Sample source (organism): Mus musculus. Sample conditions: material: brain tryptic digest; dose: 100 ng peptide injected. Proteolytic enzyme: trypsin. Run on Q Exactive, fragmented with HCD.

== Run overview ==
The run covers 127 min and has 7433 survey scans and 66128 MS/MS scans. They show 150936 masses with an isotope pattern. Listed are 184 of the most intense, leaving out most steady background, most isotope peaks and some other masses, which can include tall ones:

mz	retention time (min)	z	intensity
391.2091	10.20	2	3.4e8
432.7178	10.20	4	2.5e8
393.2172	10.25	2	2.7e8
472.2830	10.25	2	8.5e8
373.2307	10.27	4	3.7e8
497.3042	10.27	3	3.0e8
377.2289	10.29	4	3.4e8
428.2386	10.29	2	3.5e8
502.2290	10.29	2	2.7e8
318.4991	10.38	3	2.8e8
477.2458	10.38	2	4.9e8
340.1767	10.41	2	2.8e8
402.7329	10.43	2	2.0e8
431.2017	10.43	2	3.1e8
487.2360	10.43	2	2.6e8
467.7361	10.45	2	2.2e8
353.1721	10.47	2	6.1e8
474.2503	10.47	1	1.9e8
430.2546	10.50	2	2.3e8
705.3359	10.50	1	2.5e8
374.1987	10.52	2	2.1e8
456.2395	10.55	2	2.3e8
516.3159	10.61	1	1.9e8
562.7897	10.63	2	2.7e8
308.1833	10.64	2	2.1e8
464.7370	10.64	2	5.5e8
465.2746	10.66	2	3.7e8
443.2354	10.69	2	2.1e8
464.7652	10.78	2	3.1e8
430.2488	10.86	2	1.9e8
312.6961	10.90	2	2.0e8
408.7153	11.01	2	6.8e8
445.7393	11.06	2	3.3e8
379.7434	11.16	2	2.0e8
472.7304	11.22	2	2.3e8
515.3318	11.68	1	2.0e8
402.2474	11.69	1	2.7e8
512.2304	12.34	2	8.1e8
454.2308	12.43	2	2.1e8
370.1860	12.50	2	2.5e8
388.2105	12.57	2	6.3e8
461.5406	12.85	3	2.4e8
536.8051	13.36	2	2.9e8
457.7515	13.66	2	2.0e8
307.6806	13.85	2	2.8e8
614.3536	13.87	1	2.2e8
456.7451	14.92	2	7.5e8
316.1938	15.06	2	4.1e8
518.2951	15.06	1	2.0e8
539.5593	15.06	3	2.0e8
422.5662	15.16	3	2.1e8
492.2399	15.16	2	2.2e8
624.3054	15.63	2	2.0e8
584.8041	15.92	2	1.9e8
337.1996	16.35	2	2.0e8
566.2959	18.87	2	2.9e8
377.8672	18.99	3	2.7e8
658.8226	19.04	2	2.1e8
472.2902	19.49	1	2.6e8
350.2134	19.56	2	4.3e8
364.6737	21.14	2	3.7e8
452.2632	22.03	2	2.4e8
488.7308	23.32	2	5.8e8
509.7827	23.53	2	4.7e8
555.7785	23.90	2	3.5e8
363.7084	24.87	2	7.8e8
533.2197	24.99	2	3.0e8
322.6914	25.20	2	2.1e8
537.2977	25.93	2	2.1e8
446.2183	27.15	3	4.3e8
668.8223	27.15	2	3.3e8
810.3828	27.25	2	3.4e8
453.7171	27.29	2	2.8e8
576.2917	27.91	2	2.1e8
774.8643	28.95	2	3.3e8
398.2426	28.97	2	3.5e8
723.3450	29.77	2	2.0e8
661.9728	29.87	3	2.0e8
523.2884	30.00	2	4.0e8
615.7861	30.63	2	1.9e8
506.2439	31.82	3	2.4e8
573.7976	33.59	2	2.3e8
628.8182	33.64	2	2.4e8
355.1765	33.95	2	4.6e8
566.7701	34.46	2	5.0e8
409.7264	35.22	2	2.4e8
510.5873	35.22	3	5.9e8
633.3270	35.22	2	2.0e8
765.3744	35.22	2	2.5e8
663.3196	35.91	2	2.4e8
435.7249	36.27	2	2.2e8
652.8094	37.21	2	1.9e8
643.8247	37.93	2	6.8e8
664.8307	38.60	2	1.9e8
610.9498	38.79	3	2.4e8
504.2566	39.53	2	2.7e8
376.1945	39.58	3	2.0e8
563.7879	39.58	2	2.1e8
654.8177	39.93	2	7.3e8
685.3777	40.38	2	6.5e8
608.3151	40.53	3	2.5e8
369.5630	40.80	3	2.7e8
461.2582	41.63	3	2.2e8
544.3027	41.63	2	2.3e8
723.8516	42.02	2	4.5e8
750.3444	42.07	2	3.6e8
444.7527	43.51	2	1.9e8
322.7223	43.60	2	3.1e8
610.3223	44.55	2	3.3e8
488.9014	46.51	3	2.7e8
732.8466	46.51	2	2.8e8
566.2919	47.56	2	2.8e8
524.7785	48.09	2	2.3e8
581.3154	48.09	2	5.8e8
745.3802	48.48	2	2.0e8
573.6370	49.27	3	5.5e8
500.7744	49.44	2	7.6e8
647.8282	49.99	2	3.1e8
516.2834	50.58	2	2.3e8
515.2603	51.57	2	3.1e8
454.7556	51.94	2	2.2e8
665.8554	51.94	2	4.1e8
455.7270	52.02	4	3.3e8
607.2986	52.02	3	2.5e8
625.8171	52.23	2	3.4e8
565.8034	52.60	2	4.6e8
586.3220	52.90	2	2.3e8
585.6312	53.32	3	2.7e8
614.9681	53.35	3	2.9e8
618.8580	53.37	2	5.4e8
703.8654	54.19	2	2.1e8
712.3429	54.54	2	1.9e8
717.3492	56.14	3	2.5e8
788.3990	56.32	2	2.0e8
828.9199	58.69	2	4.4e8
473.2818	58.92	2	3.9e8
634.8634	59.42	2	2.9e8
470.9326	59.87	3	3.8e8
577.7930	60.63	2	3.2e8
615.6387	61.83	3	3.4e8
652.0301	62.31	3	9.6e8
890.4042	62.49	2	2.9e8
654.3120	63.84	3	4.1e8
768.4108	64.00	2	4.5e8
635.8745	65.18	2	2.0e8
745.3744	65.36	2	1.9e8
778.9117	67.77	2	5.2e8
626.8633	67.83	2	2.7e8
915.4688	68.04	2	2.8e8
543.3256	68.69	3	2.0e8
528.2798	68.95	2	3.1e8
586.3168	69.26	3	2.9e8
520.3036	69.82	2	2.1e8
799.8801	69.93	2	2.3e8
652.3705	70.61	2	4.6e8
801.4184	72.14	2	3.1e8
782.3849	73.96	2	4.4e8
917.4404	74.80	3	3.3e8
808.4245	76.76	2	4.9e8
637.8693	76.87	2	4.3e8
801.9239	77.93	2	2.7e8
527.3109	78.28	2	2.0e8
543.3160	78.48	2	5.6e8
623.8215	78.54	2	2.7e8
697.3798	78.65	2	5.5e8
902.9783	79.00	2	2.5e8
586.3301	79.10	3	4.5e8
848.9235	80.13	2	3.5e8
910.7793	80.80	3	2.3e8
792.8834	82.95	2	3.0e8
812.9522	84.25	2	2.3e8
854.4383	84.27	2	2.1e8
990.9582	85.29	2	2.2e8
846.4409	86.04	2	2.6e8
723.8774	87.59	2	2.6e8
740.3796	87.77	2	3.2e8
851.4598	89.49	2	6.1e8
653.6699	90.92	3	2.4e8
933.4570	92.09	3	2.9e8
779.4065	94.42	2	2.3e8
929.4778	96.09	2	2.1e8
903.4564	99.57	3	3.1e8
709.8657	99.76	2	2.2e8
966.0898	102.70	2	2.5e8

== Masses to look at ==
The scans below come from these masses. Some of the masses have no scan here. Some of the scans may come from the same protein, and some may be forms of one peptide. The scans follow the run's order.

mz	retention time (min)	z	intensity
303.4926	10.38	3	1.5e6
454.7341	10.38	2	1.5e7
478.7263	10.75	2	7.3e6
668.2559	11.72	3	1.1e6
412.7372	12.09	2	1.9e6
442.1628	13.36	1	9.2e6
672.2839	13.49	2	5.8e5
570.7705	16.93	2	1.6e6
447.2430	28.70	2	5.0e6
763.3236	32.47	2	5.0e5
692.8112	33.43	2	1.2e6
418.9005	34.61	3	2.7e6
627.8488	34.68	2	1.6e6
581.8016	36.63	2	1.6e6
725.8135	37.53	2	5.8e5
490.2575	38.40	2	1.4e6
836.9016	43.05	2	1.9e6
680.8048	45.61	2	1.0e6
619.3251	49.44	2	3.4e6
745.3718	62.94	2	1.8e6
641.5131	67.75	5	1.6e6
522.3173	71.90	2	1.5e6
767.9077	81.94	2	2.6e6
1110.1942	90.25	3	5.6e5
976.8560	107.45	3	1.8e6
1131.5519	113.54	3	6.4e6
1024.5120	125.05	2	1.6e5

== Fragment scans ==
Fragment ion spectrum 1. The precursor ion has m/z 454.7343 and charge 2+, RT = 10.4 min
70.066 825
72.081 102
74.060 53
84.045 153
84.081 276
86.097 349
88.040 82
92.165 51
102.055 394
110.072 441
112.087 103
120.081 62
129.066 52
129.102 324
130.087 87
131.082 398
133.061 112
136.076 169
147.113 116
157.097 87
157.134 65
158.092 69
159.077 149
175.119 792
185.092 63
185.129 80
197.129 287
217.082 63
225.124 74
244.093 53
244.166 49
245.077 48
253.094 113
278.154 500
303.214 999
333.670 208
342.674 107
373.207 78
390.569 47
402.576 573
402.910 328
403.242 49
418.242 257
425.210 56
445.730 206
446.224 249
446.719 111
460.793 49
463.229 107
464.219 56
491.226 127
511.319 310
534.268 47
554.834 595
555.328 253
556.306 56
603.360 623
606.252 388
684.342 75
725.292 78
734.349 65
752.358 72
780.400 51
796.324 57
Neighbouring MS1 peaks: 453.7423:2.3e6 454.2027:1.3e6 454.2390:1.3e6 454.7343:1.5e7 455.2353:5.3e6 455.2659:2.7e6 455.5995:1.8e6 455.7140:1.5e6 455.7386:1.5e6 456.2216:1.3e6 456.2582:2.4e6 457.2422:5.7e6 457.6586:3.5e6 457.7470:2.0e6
First choice: (pyro)-QIEHDKR (almost certain)
Source protein: Rap1 GTPase-GDP dissociation stimulator 1 (Rap1gds1, E9Q912)
What each peak is: 84.05 is a1, 84.08 is imm. K-NH3, 86.10 is imm. L/I, 88.04 is imm. D, 102.06 is imm. E, 110.07 is imm. H, 112.09 is imm. R-NH3, 158.09 is y1-NH3, 175.12 is y1, 197.13 is a2, 225.12 is b2, 253.09 is HD internal, 278.15 is y4++, 303.21 is y2, 333.67 is y5-H2O++, 342.67 is y5++, 418.24 is y3, 445.73 is parent-H2O++, 446.22 is parent-NH3++, 463.23 is a4, 491.23 is b4, 606.25 is b5, 684.34 is y5, 734.35 is b6, 780.40 is y6-NH3

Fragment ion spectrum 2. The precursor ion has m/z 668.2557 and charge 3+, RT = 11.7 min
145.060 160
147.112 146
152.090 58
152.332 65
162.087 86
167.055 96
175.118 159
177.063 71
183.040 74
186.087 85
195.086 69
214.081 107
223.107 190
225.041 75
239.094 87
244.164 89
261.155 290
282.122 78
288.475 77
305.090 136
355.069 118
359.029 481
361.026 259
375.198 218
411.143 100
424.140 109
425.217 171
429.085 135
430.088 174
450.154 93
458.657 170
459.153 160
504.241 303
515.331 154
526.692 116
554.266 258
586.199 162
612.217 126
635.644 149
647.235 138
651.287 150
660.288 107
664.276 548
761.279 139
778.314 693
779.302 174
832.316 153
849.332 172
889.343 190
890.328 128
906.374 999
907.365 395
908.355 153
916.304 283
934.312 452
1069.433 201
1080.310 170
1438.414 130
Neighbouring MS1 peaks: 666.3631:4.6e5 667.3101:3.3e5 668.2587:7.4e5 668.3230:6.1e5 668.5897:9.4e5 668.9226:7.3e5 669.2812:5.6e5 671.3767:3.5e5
First choice: SGC(cam)SGHC(cam)TSYGANC(cam)ENGGK (almost certain)
Source protein: Contactin-associated protein-like 2 (Cntnap2, Q9CPW0)
What each peak is: 145.06 is b2, 147.11 is y1, 186.09 is AN internal, 195.09 is GH internal, 261.16 is y3, 305.09 is b3, 375.20 is y4, 424.14 is b8++, 458.66 is b9-H2O++, 504.24 is y5, 586.20 is b6, 664.28 is y6, 761.28 is y7-NH3, 778.31 is y7, 832.32 is y8-NH3, 889.34 is y9-NH3, 906.37 is y9, 916.30 is b9-H2O, 934.31 is b9, 1069.43 is y10

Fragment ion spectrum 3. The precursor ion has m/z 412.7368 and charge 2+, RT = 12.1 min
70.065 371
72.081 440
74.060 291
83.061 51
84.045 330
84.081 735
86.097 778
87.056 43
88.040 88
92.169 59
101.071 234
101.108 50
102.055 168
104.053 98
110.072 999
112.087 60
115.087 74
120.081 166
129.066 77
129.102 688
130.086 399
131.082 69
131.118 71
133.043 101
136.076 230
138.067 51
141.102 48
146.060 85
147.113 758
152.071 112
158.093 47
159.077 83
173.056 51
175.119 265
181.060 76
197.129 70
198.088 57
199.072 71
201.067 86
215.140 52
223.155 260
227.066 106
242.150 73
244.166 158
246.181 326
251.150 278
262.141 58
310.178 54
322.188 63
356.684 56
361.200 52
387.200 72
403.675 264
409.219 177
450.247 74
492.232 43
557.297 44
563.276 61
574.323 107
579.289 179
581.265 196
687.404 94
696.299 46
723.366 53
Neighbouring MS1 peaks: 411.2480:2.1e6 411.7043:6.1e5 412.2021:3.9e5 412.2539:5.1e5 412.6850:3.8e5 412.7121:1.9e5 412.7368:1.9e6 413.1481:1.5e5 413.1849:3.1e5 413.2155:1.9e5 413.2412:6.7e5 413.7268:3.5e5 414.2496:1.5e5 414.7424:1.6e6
First choice: HLQAEVK (almost certain)
Source protein: Triple functional domain protein (Trio, Q0KL02) (or a close relative)
What each peak is: 72.08 is imm. V, 84.05 is imm. E-H2O, 84.08 is imm. K-NH3, 86.10 is imm. L/I, 101.07 is imm. Q, 101.11 is imm. K, 102.06 is imm. E, 110.07 is imm. H, 129.10 is y1-H2O, 130.09 is y1-NH3, 147.11 is y1, 223.16 is a2, 242.15 is LQ internal, 246.18 is y2, 251.15 is b2, 361.20 is b3-H2O, 450.25 is b4, 557.30 is y5-NH3, 574.32 is y5, 579.29 is b5, 687.40 is y6

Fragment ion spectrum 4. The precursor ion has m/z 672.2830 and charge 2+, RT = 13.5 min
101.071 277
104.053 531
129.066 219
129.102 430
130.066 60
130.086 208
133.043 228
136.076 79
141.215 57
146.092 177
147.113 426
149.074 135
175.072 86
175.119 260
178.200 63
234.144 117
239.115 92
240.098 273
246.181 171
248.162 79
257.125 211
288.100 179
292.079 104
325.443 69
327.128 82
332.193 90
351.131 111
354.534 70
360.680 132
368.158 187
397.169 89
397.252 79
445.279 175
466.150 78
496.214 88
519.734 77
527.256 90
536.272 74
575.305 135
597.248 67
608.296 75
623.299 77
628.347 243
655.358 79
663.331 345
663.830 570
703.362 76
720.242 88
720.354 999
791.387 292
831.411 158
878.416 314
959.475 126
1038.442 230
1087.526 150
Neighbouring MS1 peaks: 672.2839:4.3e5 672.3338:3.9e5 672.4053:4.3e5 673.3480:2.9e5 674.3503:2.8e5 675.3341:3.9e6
First choice: SSMC(cam)SAPSSSGSAK (almost certain)
Source protein: MTSS I-BAR domain containing 2 (Mtss2, F7D291)
What each peak is: 104.05 is imm. M, 129.10 is y1-H2O, 130.09 is y1-NH3, 133.04 is imm. C(cam), 147.11 is y1, 175.07 is b2, 288.10 is b3-H2O, 360.68 is y8++, 466.15 is b4, 519.73 is y11++, 536.27 is y6, 623.30 is y7, 720.35 is y8, 791.39 is y9, 878.42 is y10, 1038.44 is y11

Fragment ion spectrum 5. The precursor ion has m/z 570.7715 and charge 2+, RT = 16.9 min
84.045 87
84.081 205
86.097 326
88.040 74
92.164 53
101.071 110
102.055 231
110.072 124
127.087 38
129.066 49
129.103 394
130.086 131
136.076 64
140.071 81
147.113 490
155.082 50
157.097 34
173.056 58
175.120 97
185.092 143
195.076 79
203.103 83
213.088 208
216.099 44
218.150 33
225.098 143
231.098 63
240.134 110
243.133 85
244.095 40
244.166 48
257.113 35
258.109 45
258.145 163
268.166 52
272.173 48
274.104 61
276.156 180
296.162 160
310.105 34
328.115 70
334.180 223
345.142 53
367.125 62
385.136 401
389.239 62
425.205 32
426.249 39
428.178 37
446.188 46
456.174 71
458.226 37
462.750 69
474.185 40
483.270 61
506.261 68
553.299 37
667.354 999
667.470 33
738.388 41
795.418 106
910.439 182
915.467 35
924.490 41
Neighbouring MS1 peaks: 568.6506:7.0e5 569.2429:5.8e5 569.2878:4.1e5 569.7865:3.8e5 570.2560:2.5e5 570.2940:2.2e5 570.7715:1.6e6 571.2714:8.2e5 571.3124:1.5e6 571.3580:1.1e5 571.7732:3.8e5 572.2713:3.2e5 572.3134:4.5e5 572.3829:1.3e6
First choice: ETDGAPSGPGPR (almost certain)
Source protein: Centriole, cilia and spindle-associated protein (Ccsap, Q8QZT2)
What each peak is: 84.05 is imm. E-H2O, 88.04 is imm. D, 101.07 is GA-CO internal, 102.06 is a1, 127.09 is GP-CO internal, 129.07 is GA internal, 155.08 is GP internal, 157.10 is PS-CO internal, 173.06 is DG internal, 175.12 is y1, 185.09 is PS internal, 203.10 is a2, 213.09 is b2-H2O, 231.10 is b2, 244.10 is DGA internal, 272.17 is y2, 274.10 is TDG internal, 328.12 is b3-H2O, 334.18 is y7++, 345.14 is TDGA internal, 385.14 is b4-H2O, 426.25 is y4, 446.19 is a5, 456.17 is b5-H2O, 474.19 is b5, 483.27 is y5, 667.35 is y7, 738.39 is y8, 795.42 is y9, 910.44 is y10

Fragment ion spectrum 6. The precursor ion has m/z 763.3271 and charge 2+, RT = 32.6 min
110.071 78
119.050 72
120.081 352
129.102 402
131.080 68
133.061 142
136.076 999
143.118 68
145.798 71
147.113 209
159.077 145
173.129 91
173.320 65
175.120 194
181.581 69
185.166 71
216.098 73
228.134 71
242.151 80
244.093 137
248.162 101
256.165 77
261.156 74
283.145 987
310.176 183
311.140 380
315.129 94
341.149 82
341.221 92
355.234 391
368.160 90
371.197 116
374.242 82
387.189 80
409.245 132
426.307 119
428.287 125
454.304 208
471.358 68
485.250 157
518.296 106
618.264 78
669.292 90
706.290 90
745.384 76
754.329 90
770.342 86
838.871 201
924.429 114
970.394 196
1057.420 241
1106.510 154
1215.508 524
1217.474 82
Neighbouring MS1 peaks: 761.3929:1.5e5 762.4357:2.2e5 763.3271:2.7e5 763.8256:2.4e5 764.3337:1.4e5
First choice: YFGTSSSQC(cam)METK (almost certain)
Source protein: Zinc transporter ZIP12 (Slc39a12, Q5FWH7)
What each peak is: 120.08 is imm. F, 129.10 is y1-H2O, 131.08 is GT-CO internal, 136.08 is imm. Y, 147.11 is y1, 159.08 is GT internal, 216.10 is SQ internal, 248.16 is y2, 283.15 is a2, 311.14 is b2, 368.16 is b3, 970.39 is y8, 1057.42 is y9, 1215.51 is y11

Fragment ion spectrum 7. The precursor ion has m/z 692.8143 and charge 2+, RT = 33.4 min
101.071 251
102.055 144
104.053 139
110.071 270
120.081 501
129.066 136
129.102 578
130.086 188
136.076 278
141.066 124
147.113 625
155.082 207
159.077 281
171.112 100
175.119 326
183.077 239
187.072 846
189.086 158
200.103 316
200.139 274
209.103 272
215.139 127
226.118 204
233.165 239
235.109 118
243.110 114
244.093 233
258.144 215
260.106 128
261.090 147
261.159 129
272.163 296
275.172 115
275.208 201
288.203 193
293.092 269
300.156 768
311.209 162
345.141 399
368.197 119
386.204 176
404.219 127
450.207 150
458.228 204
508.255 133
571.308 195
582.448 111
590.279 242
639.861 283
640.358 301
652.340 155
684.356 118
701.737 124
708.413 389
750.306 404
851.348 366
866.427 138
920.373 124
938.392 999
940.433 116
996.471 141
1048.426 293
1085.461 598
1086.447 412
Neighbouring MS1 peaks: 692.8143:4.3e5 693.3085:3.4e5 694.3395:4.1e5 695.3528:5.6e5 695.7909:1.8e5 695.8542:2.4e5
First choice: GEIFSTC(cam)GEEQK (almost certain)
Source protein: Microtubule-actin cross-linking factor 1, isoforms 1/2/3/4 (Macf1, Q9QXZ0)
What each peak is: 101.07 is imm. Q, 102.06 is imm. E, 120.08 is imm. F, 129.10 is y1-H2O, 130.09 is y1-NH3, 147.11 is y1, 159.08 is a2, 187.07 is b2, 189.09 is ST internal, 233.17 is IF-CO internal, 235.11 is FS internal, 258.14 is y2-NH3, 261.16 is IF internal, 272.16 is a3, 275.17 is y2, 300.16 is b3, 386.20 is y3-H2O, 404.22 is y3, 590.28 is y5, 750.31 is y6, 920.37 is y8-H2O, 938.39 is y8, 1085.46 is y9

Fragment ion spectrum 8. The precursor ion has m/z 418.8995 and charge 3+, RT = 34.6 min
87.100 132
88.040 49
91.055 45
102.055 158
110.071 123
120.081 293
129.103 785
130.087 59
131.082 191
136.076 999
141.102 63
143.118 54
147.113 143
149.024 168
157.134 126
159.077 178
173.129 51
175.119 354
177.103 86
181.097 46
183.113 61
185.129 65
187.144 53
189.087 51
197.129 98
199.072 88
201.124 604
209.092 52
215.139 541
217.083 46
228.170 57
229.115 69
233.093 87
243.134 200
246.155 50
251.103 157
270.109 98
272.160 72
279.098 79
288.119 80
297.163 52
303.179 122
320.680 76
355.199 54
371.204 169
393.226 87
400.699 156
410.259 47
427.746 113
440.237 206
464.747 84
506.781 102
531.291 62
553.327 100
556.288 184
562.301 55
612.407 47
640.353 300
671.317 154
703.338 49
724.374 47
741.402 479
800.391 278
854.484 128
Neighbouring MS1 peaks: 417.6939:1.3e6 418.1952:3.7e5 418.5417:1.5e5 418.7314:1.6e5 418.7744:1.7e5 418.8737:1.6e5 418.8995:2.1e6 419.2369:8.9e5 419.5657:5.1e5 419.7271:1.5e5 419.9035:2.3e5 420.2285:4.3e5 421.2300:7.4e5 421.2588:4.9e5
First choice: IESALTSLHQR (almost certain)
Source protein: Neuronal pentraxin-1 (Nptx1, Q62443)
What each peak is: 102.06 is imm. E, 110.07 is imm. H, 175.12 is y1, 215.14 is a2, 243.13 is b2, 270.11 is ESA-H2O internal, 272.16 is SAL internal, 288.12 is ESA internal, 303.18 is y2, 320.68 is y5++, 371.20 is y6++, 427.75 is y7++, 440.24 is y3, 506.78 is y9++, 553.33 is y4, 562.30 is y10-H2O++, 640.35 is y5, 724.37 is y6-NH3, 741.40 is y6, 854.48 is y7

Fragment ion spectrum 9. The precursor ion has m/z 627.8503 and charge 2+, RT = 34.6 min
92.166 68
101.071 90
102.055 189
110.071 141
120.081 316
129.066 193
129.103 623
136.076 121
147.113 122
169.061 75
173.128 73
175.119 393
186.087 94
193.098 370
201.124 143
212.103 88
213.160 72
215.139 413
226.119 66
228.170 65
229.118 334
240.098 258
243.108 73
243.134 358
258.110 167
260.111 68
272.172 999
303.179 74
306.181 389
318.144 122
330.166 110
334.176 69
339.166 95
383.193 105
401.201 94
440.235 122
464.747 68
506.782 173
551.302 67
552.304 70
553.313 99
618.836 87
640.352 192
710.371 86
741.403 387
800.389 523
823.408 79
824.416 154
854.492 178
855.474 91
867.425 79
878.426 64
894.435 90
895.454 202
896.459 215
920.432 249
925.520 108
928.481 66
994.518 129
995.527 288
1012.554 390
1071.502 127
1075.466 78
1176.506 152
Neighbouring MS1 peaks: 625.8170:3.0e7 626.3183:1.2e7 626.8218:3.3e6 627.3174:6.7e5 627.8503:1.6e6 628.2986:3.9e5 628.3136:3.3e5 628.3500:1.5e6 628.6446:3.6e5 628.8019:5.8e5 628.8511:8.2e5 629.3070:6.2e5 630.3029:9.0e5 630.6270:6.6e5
Same neutral mass as scan 8, in a different charge state and at about the same time. Recurring here: that scan's y1, y2, y3, y4, y5, y6, y7 and y9++.
First choice: IESALTSLHQR (almost certain)
Source protein: Neuronal pentraxin-1 (Nptx1, Q62443)
What each peak is: 101.07 is imm. Q, 102.06 is imm. E, 110.07 is imm. H, 175.12 is y1, 215.14 is a2, 243.13 is b2, 303.18 is y2, 330.17 is b3, 383.19 is b4-H2O, 401.20 is b4, 440.24 is y3, 506.78 is y9++, 553.31 is y4, 618.84 is parent-H2O++, 640.35 is y5, 741.40 is y6, 854.49 is y7, 925.52 is y8, 995.53 is y9-NH3, 1012.55 is y9

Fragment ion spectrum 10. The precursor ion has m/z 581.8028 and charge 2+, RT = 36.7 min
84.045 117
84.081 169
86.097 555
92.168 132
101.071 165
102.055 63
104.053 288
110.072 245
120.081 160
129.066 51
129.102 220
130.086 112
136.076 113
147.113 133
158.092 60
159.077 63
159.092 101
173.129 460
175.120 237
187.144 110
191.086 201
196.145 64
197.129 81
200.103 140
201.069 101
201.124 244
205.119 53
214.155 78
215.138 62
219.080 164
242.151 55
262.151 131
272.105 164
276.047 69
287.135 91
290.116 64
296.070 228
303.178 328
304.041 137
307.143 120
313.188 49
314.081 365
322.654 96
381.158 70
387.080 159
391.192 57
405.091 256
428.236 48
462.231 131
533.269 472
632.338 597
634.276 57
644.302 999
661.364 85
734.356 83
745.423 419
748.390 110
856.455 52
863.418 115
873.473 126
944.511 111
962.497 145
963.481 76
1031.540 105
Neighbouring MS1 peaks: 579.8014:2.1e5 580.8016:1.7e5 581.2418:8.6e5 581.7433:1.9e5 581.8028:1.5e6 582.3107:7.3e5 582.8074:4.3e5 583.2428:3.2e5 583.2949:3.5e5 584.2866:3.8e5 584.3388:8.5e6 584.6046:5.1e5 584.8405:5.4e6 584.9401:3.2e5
First choice: MSAQLVAAESR (almost certain)
Source protein: Cortactin-binding protein 2 (Cttnbp2, B9EJA2)
What each peak is: 84.05 is imm. E-H2O, 86.10 is imm. L/I, 101.07 is imm. Q, 102.06 is imm. E, 104.05 is imm. M, 158.09 is y1-NH3, 175.12 is y1, 191.09 is a2, 201.07 is b2-H2O, 219.08 is b2, 242.15 is VAA internal, 262.15 is y2, 272.11 is b3-H2O, 287.14 is SAQ internal, 290.12 is b3, 313.19 is AQL internal, 391.19 is y3, 428.24 is y8-H2O++, 462.23 is y4, 533.27 is y5, 632.34 is y6, 745.42 is y7, 856.46 is y8-NH3, 873.47 is y8, 944.51 is y9, 1031.54 is y10

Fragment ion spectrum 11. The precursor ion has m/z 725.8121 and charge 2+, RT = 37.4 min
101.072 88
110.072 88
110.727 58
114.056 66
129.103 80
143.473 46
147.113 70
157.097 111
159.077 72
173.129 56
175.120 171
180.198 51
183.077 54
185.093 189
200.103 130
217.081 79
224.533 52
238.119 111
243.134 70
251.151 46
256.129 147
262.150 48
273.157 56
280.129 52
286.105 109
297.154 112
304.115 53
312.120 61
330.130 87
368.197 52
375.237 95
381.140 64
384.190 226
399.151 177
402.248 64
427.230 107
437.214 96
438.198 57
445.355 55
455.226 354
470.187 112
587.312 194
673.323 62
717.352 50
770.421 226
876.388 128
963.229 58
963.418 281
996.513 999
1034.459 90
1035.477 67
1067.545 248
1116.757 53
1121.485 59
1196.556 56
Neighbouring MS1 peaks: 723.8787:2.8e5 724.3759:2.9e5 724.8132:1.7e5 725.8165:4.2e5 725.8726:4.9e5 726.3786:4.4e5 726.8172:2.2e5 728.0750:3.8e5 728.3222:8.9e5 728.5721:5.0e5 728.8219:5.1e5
First choice: (ac)-ATDSASC(cam)EPDLSR (almost certain)
Source protein: Cortactin-binding protein 2 (Cttnbp2, B9EJA2)
What each peak is: 114.06 is b1, 175.12 is y1, 262.15 is y2, 286.11 is TDS-H2O internal, 304.12 is TDS internal, 312.12 is b3-H2O, 330.13 is b3, 375.24 is y3, 399.15 is b4-H2O, 470.19 is b5-H2O, 587.31 is y5, 876.39 is y7, 963.42 is y8, 1034.46 is y9, 1121.49 is y10

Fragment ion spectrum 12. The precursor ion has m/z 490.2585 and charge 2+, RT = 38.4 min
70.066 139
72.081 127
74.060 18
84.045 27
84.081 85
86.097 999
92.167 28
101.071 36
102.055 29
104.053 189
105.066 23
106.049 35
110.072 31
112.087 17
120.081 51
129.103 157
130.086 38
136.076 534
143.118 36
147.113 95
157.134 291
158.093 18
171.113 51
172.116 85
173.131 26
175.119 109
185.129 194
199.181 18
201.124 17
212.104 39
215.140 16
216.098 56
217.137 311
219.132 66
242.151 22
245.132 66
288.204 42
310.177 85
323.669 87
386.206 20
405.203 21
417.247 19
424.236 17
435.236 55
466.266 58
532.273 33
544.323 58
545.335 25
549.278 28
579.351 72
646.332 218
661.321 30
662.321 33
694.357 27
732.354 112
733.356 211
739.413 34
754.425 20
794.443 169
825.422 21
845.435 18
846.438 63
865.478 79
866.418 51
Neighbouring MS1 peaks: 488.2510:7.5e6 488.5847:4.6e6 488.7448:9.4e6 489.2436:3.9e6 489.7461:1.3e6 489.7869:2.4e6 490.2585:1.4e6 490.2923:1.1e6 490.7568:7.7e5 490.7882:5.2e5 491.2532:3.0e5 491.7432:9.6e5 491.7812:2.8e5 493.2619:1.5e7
First choice: LGYPNPYR (almost certain)
Source protein: Ferrochelatase, mitochondrial (Fech, P22315)
What each peak is: 70.07 is imm. P, 86.10 is imm. L/I, 112.09 is imm. R-NH3, 136.08 is imm. Y, 143.12 is a2, 158.09 is y1-NH3, 171.11 is b2, 175.12 is y1, 212.10 is PN internal, 323.67 is y5++, 405.20 is y6++, 435.24 is y3, 549.28 is y4, 646.33 is y5, 866.42 is y7
Probably co-isolated: MLAEDELR (2+, m/z 488.74): 245.13 is b2, 288.20 is y2, 417.25 is y3, 532.27 is y4, 661.32 is y5, 732.35 is y6, 845.44 is y7

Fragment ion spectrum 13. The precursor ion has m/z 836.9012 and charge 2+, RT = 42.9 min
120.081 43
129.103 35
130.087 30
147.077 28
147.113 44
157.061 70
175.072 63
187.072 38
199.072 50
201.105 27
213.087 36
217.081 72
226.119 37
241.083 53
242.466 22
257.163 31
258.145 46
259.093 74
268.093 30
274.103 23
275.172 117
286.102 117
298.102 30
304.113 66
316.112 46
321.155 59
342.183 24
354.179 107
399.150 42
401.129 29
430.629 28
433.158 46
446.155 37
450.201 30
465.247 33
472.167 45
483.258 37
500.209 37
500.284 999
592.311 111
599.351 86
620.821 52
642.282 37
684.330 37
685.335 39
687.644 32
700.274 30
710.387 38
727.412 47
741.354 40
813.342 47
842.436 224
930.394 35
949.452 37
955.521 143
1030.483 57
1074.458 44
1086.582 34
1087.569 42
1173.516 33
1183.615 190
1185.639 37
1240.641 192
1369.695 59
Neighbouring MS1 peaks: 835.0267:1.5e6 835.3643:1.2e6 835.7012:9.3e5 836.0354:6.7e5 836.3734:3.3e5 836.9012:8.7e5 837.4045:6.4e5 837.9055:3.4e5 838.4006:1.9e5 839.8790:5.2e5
First choice: SSEEGPMLDQVPQQK (almost certain)
Source protein: Microtubule-associated protein (Map4, E9PZ43)
What each peak is: 129.10 is y1-H2O, 130.09 is y1-NH3, 147.08 is a2, 147.11 is y1, 157.06 is b2-H2O, 175.07 is b2, 187.07 is EG internal, 199.07 is SE-H2O internal, 217.08 is SE internal, 226.12 is PQ internal, 241.08 is EE-H2O internal, 257.16 is y2-H2O, 258.15 is y2-NH3, 259.09 is EE internal, 275.17 is y2, 286.10 is b3-H2O, 298.10 is EEG-H2O internal, 304.11 is b3, 316.11 is EEG internal, 342.18 is PML internal, 354.18 is PQQ internal, 433.16 is b4, 472.17 is b5-H2O, 483.26 is y4-NH3, 500.28 is y4, 592.31 is y10++, 599.35 is y5, 620.82 is y11++, 685.34 is y12++, 710.39 is y6-NH3, 727.41 is y6, 741.35 is y13-NH3++, 813.34 is b8-H2O, 842.44 is y7, 955.52 is y8, 1173.52 is b11, 1183.62 is y10, 1240.64 is y11, 1369.70 is y12

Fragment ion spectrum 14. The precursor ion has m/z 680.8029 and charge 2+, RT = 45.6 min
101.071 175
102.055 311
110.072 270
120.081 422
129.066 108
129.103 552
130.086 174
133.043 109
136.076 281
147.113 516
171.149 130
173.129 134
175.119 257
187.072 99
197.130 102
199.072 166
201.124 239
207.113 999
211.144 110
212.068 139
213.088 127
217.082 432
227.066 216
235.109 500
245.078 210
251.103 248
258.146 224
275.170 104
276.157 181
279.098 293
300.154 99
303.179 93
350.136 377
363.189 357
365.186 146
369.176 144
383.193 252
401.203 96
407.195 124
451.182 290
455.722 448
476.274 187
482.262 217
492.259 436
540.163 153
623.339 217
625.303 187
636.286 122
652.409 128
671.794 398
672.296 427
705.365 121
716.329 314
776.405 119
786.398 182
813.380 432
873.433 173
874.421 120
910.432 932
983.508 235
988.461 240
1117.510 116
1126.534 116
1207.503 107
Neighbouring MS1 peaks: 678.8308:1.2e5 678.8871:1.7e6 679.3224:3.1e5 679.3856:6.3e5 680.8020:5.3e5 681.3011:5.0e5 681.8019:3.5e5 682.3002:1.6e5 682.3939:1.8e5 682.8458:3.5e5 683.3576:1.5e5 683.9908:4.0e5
First choice: QDEDSYFLSEK (almost certain)
Source protein: Zinc transporter ZIP12 (Slc39a12, Q5FWH7)
What each peak is: 101.07 is a1, 102.06 is imm. E, 120.08 is imm. F, 129.10 is y1-H2O, 130.09 is y1-NH3, 136.08 is imm. Y, 147.11 is y1, 227.07 is b2-NH3, 258.15 is y2-H2O, 276.16 is y2, 363.19 is y3, 476.27 is y4, 623.34 is y5, 671.79 is parent-H2O++, 672.30 is parent-NH3++, 786.40 is y6, 873.43 is y7, 988.46 is y8, 1117.51 is y9

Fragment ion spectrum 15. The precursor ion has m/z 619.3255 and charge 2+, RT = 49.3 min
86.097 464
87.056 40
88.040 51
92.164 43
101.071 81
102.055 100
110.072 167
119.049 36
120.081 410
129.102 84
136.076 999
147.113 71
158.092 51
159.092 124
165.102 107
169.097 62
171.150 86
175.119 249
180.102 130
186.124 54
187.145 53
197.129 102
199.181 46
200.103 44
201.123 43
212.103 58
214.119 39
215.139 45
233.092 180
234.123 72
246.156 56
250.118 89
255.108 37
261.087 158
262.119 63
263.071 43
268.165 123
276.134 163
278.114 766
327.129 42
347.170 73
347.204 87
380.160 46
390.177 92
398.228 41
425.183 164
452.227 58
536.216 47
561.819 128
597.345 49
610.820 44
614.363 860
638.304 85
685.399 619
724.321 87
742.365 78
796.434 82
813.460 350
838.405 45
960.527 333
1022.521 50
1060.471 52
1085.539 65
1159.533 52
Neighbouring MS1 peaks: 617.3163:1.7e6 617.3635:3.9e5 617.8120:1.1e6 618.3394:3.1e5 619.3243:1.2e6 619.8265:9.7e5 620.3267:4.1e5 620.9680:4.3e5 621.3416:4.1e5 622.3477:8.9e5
First choice: YNFQAPAVTAR (almost certain)
Source protein: Contactin-associated protein-like 2 (Cntnap2, Q9CPW0)
What each peak is: 87.06 is imm. N, 101.07 is imm. Q, 120.08 is imm. F, 136.08 is imm. Y, 158.09 is y1-NH3, 169.10 is AP internal, 175.12 is y1, 200.10 is QA internal, 201.12 is VT internal, 234.12 is NF-CO internal, 246.16 is y2, 250.12 is a2, 261.09 is b2-NH3, 262.12 is NF internal, 268.17 is PAV internal, 276.13 is FQ internal, 278.11 is b2, 347.17 is FQA internal, 347.20 is y3, 390.18 is NFQ internal, 398.23 is y8-H2O++, 425.18 is b3, 536.22 is b4-NH3, 614.36 is y6, 685.40 is y7, 796.43 is y8-NH3, 813.46 is y8, 960.53 is y9

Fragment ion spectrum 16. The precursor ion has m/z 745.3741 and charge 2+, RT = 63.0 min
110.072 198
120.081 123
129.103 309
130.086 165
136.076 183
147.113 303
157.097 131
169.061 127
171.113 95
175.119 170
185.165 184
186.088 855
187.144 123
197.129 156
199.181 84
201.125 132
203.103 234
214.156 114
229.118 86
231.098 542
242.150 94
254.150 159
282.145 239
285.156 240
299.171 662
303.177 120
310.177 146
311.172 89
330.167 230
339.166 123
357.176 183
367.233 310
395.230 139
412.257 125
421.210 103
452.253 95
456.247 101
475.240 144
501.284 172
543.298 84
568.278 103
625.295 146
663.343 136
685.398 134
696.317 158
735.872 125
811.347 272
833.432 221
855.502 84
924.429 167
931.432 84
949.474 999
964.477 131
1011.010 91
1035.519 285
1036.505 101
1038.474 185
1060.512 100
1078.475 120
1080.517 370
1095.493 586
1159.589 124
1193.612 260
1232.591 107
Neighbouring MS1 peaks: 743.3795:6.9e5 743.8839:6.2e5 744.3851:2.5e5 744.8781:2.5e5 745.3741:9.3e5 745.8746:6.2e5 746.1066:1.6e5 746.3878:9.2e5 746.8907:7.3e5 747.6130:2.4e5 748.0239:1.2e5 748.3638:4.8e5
First choice: (pyro)-QAVIGNLDEEQYK (highly likely)
Source protein: Uncharacterized protein KIAA0513 (Kiaa0513, Q8R0A7)
What each peak is: 129.10 is y1-H2O, 130.09 is y1-NH3, 136.08 is imm. Y, 147.11 is y1, 254.15 is a3, 282.15 is b3, 285.16 is IGN internal, 310.18 is y2, 367.23 is a4, 395.23 is b4, 421.21 is y3-NH3, 452.25 is b5, 696.32 is y5, 811.35 is y6, 924.43 is y7, 1038.47 is y8, 1078.48 is y9-NH3, 1095.49 is y9

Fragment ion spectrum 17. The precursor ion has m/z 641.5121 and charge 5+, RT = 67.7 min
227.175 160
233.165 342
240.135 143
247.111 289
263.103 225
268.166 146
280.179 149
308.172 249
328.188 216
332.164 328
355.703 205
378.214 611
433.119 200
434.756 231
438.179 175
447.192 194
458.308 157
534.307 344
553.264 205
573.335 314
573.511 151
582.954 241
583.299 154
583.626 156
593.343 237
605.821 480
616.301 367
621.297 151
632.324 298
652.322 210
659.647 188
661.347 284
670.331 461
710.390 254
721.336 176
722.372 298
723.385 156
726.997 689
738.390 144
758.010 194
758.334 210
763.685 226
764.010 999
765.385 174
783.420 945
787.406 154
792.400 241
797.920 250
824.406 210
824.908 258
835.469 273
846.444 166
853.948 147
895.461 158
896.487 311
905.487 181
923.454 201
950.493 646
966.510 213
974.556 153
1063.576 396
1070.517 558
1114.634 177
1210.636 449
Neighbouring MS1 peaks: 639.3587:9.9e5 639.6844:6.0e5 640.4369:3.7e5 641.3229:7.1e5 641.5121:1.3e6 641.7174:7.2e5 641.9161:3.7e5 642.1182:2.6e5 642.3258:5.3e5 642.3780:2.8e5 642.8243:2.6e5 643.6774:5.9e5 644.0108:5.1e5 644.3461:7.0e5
First choice: LFGHSQLLQSDDDVGDHQPFANAHDVLAR selected as M+1 (more likely than not); else LFGHSQLLQ(deam)SDDDVGDHQPFANAHDVLAR (less likely)
Source protein: Transmembrane protein 9B (Tmem9b, Q9JJR8)
What each peak is, assuming the first: 233.17 is a2, 328.19 is DVL internal, 355.70 is y6++, 433.12 is SDDD internal, 458.31 is y4, 573.34 is y5, 582.95 is y16+++, 605.82 is y11++, 621.30 is y17+++, 652.32 is b6-H2O, 659.65 is y18+++, 661.35 is y12-NH3++, 670.33 is b6, 710.39 is y6, 727.00 is y20+++, 738.39 is y13++, 783.42 is b7, 824.41 is y15++, 824.91 is y15++ M+1, 895.46 is y8, 896.49 is b8, 966.51 is y9, 1210.64 is y11

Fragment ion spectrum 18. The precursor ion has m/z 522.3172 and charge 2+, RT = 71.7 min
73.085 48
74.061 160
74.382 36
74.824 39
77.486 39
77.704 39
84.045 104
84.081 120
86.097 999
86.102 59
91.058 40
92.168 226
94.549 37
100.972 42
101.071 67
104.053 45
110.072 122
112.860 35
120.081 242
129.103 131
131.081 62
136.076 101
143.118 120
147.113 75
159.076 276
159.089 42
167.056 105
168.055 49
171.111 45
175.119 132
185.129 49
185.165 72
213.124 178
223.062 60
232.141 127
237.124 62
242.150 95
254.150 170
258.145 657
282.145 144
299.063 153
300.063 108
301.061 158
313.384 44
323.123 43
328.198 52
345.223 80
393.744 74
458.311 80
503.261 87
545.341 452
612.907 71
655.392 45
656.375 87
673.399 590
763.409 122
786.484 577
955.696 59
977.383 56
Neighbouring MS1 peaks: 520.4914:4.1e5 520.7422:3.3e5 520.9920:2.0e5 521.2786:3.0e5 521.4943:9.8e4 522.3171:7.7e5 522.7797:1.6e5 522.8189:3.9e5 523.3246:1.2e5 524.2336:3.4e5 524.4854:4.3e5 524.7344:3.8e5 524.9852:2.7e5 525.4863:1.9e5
First choice: TGVLQSLLGR (almost certain)
Source protein: Mitochondrial Rho GTPase 1 (Rhot1, Q8BG51)
What each peak is: 74.06 is a1, 84.05 is imm. Q-NH3, 86.10 is imm. L/I, 101.07 is imm. Q, 131.08 is a2, 159.08 is b2, 175.12 is y1, 232.14 is y2, 242.15 is LQ internal, 258.15 is b3, 328.20 is y3-NH3, 345.22 is y3, 393.74 is y7++, 458.31 is y4, 545.34 is y5, 655.39 is y6-H2O, 656.38 is y6-NH3, 673.40 is y6, 786.48 is y7

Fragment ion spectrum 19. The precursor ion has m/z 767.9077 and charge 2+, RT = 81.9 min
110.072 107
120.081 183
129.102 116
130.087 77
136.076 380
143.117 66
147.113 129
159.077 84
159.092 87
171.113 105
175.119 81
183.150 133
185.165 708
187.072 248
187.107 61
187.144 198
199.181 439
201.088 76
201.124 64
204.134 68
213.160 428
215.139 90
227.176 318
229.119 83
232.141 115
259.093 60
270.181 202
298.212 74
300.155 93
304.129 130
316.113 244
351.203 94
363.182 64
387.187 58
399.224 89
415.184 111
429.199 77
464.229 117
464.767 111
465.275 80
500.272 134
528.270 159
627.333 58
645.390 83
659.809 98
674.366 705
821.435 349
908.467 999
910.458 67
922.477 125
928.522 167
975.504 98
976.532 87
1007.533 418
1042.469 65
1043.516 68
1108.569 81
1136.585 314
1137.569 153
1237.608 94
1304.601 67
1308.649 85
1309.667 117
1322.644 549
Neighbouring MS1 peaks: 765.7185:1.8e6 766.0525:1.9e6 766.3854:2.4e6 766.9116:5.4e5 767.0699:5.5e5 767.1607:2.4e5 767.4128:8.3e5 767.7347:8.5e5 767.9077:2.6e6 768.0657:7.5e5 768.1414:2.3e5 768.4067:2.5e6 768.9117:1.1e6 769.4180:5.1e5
First choice: VLGEEVSFPLTMGR (almost certain)
Source protein: cGMP-dependent 3',5'-cyclic phosphodiesterase (Pde2a, Q922S4)
What each peak is: 120.08 is imm. F, 143.12 is LG-CO internal, 159.08 is GE-CO internal, 171.11 is LG internal, 175.12 is y1, 185.17 is a2, 187.07 is GE internal, 187.11 is VS internal, 187.14 is LT-CO internal, 201.12 is EV-CO internal, 213.16 is b2, 215.14 is LT internal, 229.12 is EV internal, 232.14 is y2, 259.09 is EE internal, 270.18 is b3, 300.16 is LGE internal, 316.11 is GEE internal, 363.18 is y3, 399.22 is b4, 415.18 is GEEV internal, 429.20 is LGEE internal, 464.23 is y4, 500.27 is a5, 528.27 is b5, 627.33 is b6, 674.37 is y6, 821.44 is y7, 908.47 is y8, 1007.53 is y9, 1136.59 is y10, 1322.64 is y12

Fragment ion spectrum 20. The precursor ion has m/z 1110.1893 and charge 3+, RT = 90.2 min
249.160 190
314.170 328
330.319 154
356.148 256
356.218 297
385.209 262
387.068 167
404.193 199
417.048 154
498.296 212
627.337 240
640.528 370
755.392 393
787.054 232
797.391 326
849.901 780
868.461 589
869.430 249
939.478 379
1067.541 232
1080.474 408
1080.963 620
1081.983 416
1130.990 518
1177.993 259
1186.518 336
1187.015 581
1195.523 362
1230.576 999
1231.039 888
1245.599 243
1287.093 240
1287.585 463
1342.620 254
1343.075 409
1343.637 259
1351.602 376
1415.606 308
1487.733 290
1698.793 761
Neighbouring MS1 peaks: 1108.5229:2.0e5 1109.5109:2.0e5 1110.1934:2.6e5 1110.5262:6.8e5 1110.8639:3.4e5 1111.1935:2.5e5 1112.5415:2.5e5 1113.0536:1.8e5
First choice: LLEAAEQLAQ(deam)TGEC(cam)DPEEIYQAAHQLEDR (highly likely)
Source protein: Triple functional domain protein (Trio, Q0KL02)
What each peak is: 314.17 is LEA internal, 356.15 is PEE internal, 356.22 is b3, 385.21 is LEAA internal, 498.30 is b5, 627.34 is b6, 755.39 is b7, 797.39 is y6, 849.90 is y14++, 868.46 is b8, 939.48 is y8, 1067.54 is y9, 1080.47 is y18++, 1130.99 is y19++, 1186.52 is y20-H2O++, 1187.02 is y20-NH3++, 1195.52 is y20++, 1230.58 is y10, 1231.04 is y21++, 1287.59 is y22++, 1342.62 is y23-H2O++, 1343.08 is y23-NH3++, 1351.60 is y23++, 1698.79 is y14

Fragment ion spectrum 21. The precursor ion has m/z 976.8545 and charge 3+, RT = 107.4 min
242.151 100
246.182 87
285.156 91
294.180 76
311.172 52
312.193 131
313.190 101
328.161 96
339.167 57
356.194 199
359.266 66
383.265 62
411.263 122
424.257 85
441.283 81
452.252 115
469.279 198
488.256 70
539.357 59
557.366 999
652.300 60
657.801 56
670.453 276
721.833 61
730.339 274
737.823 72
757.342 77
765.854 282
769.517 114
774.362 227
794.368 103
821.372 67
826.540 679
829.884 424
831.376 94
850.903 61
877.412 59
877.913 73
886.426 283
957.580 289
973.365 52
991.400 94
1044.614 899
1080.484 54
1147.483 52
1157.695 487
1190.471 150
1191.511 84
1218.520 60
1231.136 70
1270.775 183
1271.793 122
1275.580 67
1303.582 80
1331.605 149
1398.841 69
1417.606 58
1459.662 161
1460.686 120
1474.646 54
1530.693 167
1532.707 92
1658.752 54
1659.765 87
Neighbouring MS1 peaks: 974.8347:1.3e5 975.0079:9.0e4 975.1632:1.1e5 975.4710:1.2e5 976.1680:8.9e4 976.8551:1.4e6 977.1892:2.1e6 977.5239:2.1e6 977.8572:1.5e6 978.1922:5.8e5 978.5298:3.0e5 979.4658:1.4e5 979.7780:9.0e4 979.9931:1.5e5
First choice: ALGNIC(cam)YDSHSLQAQLISMGVIPTLVK (almost certain)
Source protein: a variant or close relative of Rap1 GTPase-GDP dissociation stimulator 1 (Rap1gds1, E9Q912)
What each peak is: 242.15 is b3, 246.18 is y2, 285.16 is LGN internal, 294.18 is IPT-H2O internal, 312.19 is IPT internal, 313.19 is LQA internal, 328.16 is QAQ internal, 339.17 is b4-NH3, 356.19 is b4, 359.27 is y3, 411.26 is VIPT internal, 441.28 is a5, 452.25 is b5-NH3, 469.28 is b5, 539.36 is y5-H2O, 557.37 is y5, 670.45 is y6, 730.34 is b13++, 757.34 is b14-NH3++, 765.85 is b14++, 769.52 is y7, 774.36 is b7-H2O, 821.37 is b15-NH3++, 826.54 is y8, 829.88 is b15++, 877.41 is b16-H2O++, 877.91 is b16-NH3++, 886.43 is b16++, 957.58 is y9, 1044.61 is y10, 1157.70 is y11, 1218.52 is b11, 1270.78 is y12, 1331.61 is b12, 1398.84 is y13, 1459.66 is b13, 1530.69 is b14, 1658.75 is b15, 1659.77 is b15 M+1

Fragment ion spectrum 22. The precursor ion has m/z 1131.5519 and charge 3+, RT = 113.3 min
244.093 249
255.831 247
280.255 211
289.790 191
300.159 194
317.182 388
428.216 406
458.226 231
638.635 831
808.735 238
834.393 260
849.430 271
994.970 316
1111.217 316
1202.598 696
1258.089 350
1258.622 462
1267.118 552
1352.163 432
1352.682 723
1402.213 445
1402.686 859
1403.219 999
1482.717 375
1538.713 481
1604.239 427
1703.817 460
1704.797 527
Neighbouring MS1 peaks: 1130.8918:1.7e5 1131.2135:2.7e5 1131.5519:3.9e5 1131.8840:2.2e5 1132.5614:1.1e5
First choice: EIGQDGFEWQRTEGKLNEIGLNVSMDGQLK selected as M+1 (about even)
Source protein: Microtubule-associated protein (Map4, E9PZ43), if the peptide is right
What each peak is: 300.16 is b3, 428.22 is b4, 994.97 is b17++, 1258.09 is b22++, 1258.62 is y22++, 1482.72 is y26++

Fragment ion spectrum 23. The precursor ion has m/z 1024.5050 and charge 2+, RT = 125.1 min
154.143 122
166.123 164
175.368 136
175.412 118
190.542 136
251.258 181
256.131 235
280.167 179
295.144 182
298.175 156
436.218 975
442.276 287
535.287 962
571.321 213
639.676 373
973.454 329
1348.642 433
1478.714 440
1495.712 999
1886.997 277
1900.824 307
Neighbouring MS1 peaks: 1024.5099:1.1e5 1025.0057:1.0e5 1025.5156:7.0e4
First choice: (ac)-VNPTVFFDITADDEPLGR (highly likely)
Source protein: Peptidyl-prolyl cis-trans isomerase A (Ppia, P17742)
What each peak is: 256.13 is b2, 280.17 is PTV-H2O internal, 295.14 is FF internal, 298.18 is PTV internal, 436.22 is b4-H2O, 442.28 is y4, 535.29 is b5-H2O, 571.32 is y5, 973.45 is y9, 1348.64 is y12, 1495.71 is y13

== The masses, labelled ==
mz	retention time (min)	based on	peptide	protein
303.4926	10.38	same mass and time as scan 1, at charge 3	(pyro)-QIEHDKR	Rap1gds1
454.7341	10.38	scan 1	(pyro)-QIEHDKR	Rap1gds1
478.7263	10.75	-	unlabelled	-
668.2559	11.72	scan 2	SGC(cam)SGHC(cam)TSYGANC(cam)ENGGK	Cntnap2
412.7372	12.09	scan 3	HLQAEVK	Trio (or a close relative)
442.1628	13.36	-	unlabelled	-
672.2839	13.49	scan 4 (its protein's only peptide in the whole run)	SSMC(cam)SAPSSSGSAK	Mtss2 (rests on one peptide)
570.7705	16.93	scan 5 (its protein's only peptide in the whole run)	ETDGAPSGPGPR	Ccsap (rests on one peptide)
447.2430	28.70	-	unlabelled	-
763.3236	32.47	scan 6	YFGTSSSQC(cam)METK	Slc39a12
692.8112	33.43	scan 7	GEIFSTC(cam)GEEQK	Macf1
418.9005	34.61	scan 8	IESALTSLHQR	Nptx1
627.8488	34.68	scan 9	IESALTSLHQR	Nptx1
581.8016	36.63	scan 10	MSAQLVAAESR	Cttnbp2
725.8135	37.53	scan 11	(ac)-ATDSASC(cam)EPDLSR	Cttnbp2
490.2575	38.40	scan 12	LGYPNPYR	Fech
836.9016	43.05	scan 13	SSEEGPMLDQVPQQK	Map4
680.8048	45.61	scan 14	QDEDSYFLSEK	Slc39a12
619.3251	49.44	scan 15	YNFQAPAVTAR	Cntnap2
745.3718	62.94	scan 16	(pyro)-QAVIGNLDEEQYK	Kiaa0513
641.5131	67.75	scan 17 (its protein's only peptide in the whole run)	LFGHSQLLQSDDDVGDHQPFANAHDVLAR selected as M+1 (modification uncertain)	Tmem9b (rests on one peptide)
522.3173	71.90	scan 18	TGVLQSLLGR	Rhot1
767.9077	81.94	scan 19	VLGEEVSFPLTMGR	Pde2a
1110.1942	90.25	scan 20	LLEAAEQLAQ(deam)TGEC(cam)DPEEIYQAAHQLEDR	Trio
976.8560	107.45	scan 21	ALGNIC(cam)YDSHSLQAQLISMGVIPTLVK	a variant or close relative of Rap1gds1
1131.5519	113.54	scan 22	EIGQDGFEWQRTEGKLNEIGLNVSMDGQLK selected as M+1 (uncertain)	Map4, if the peptide is right
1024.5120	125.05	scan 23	(ac)-VNPTVFFDITADDEPLGR	Ppia

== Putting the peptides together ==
- Scans 1 and 21: 2 peptides of Rap1 GTPase-GDP dissociation stimulator 1 (Rap1gds1, E9Q912) or of its close relatives.
- Scans 2 and 15: 2 peptides of Contactin-associated protein-like 2 (Cntnap2, Q9CPW0). These scans cover residues 961-979 and 1017-1027 of its 1332 residues.
- Scans 3 and 20: 2 peptides of Triple functional domain protein (Trio, Q0KL02). These scans cover residues 627-655 and 911-917 of its 3102 residues. 1 of the peptides could also come from a close relative.
- Scans 6 and 14: 2 peptides of Zinc transporter ZIP12 (Slc39a12, Q5FWH7). These scans cover residues 151-161 and 173-185 of its 689 residues.
- Scans 10 and 11: 2 peptides of Cortactin-binding protein 2 (Cttnbp2, B9EJA2). These scans cover residues 2-14 and 124-134 of its 1648 residues.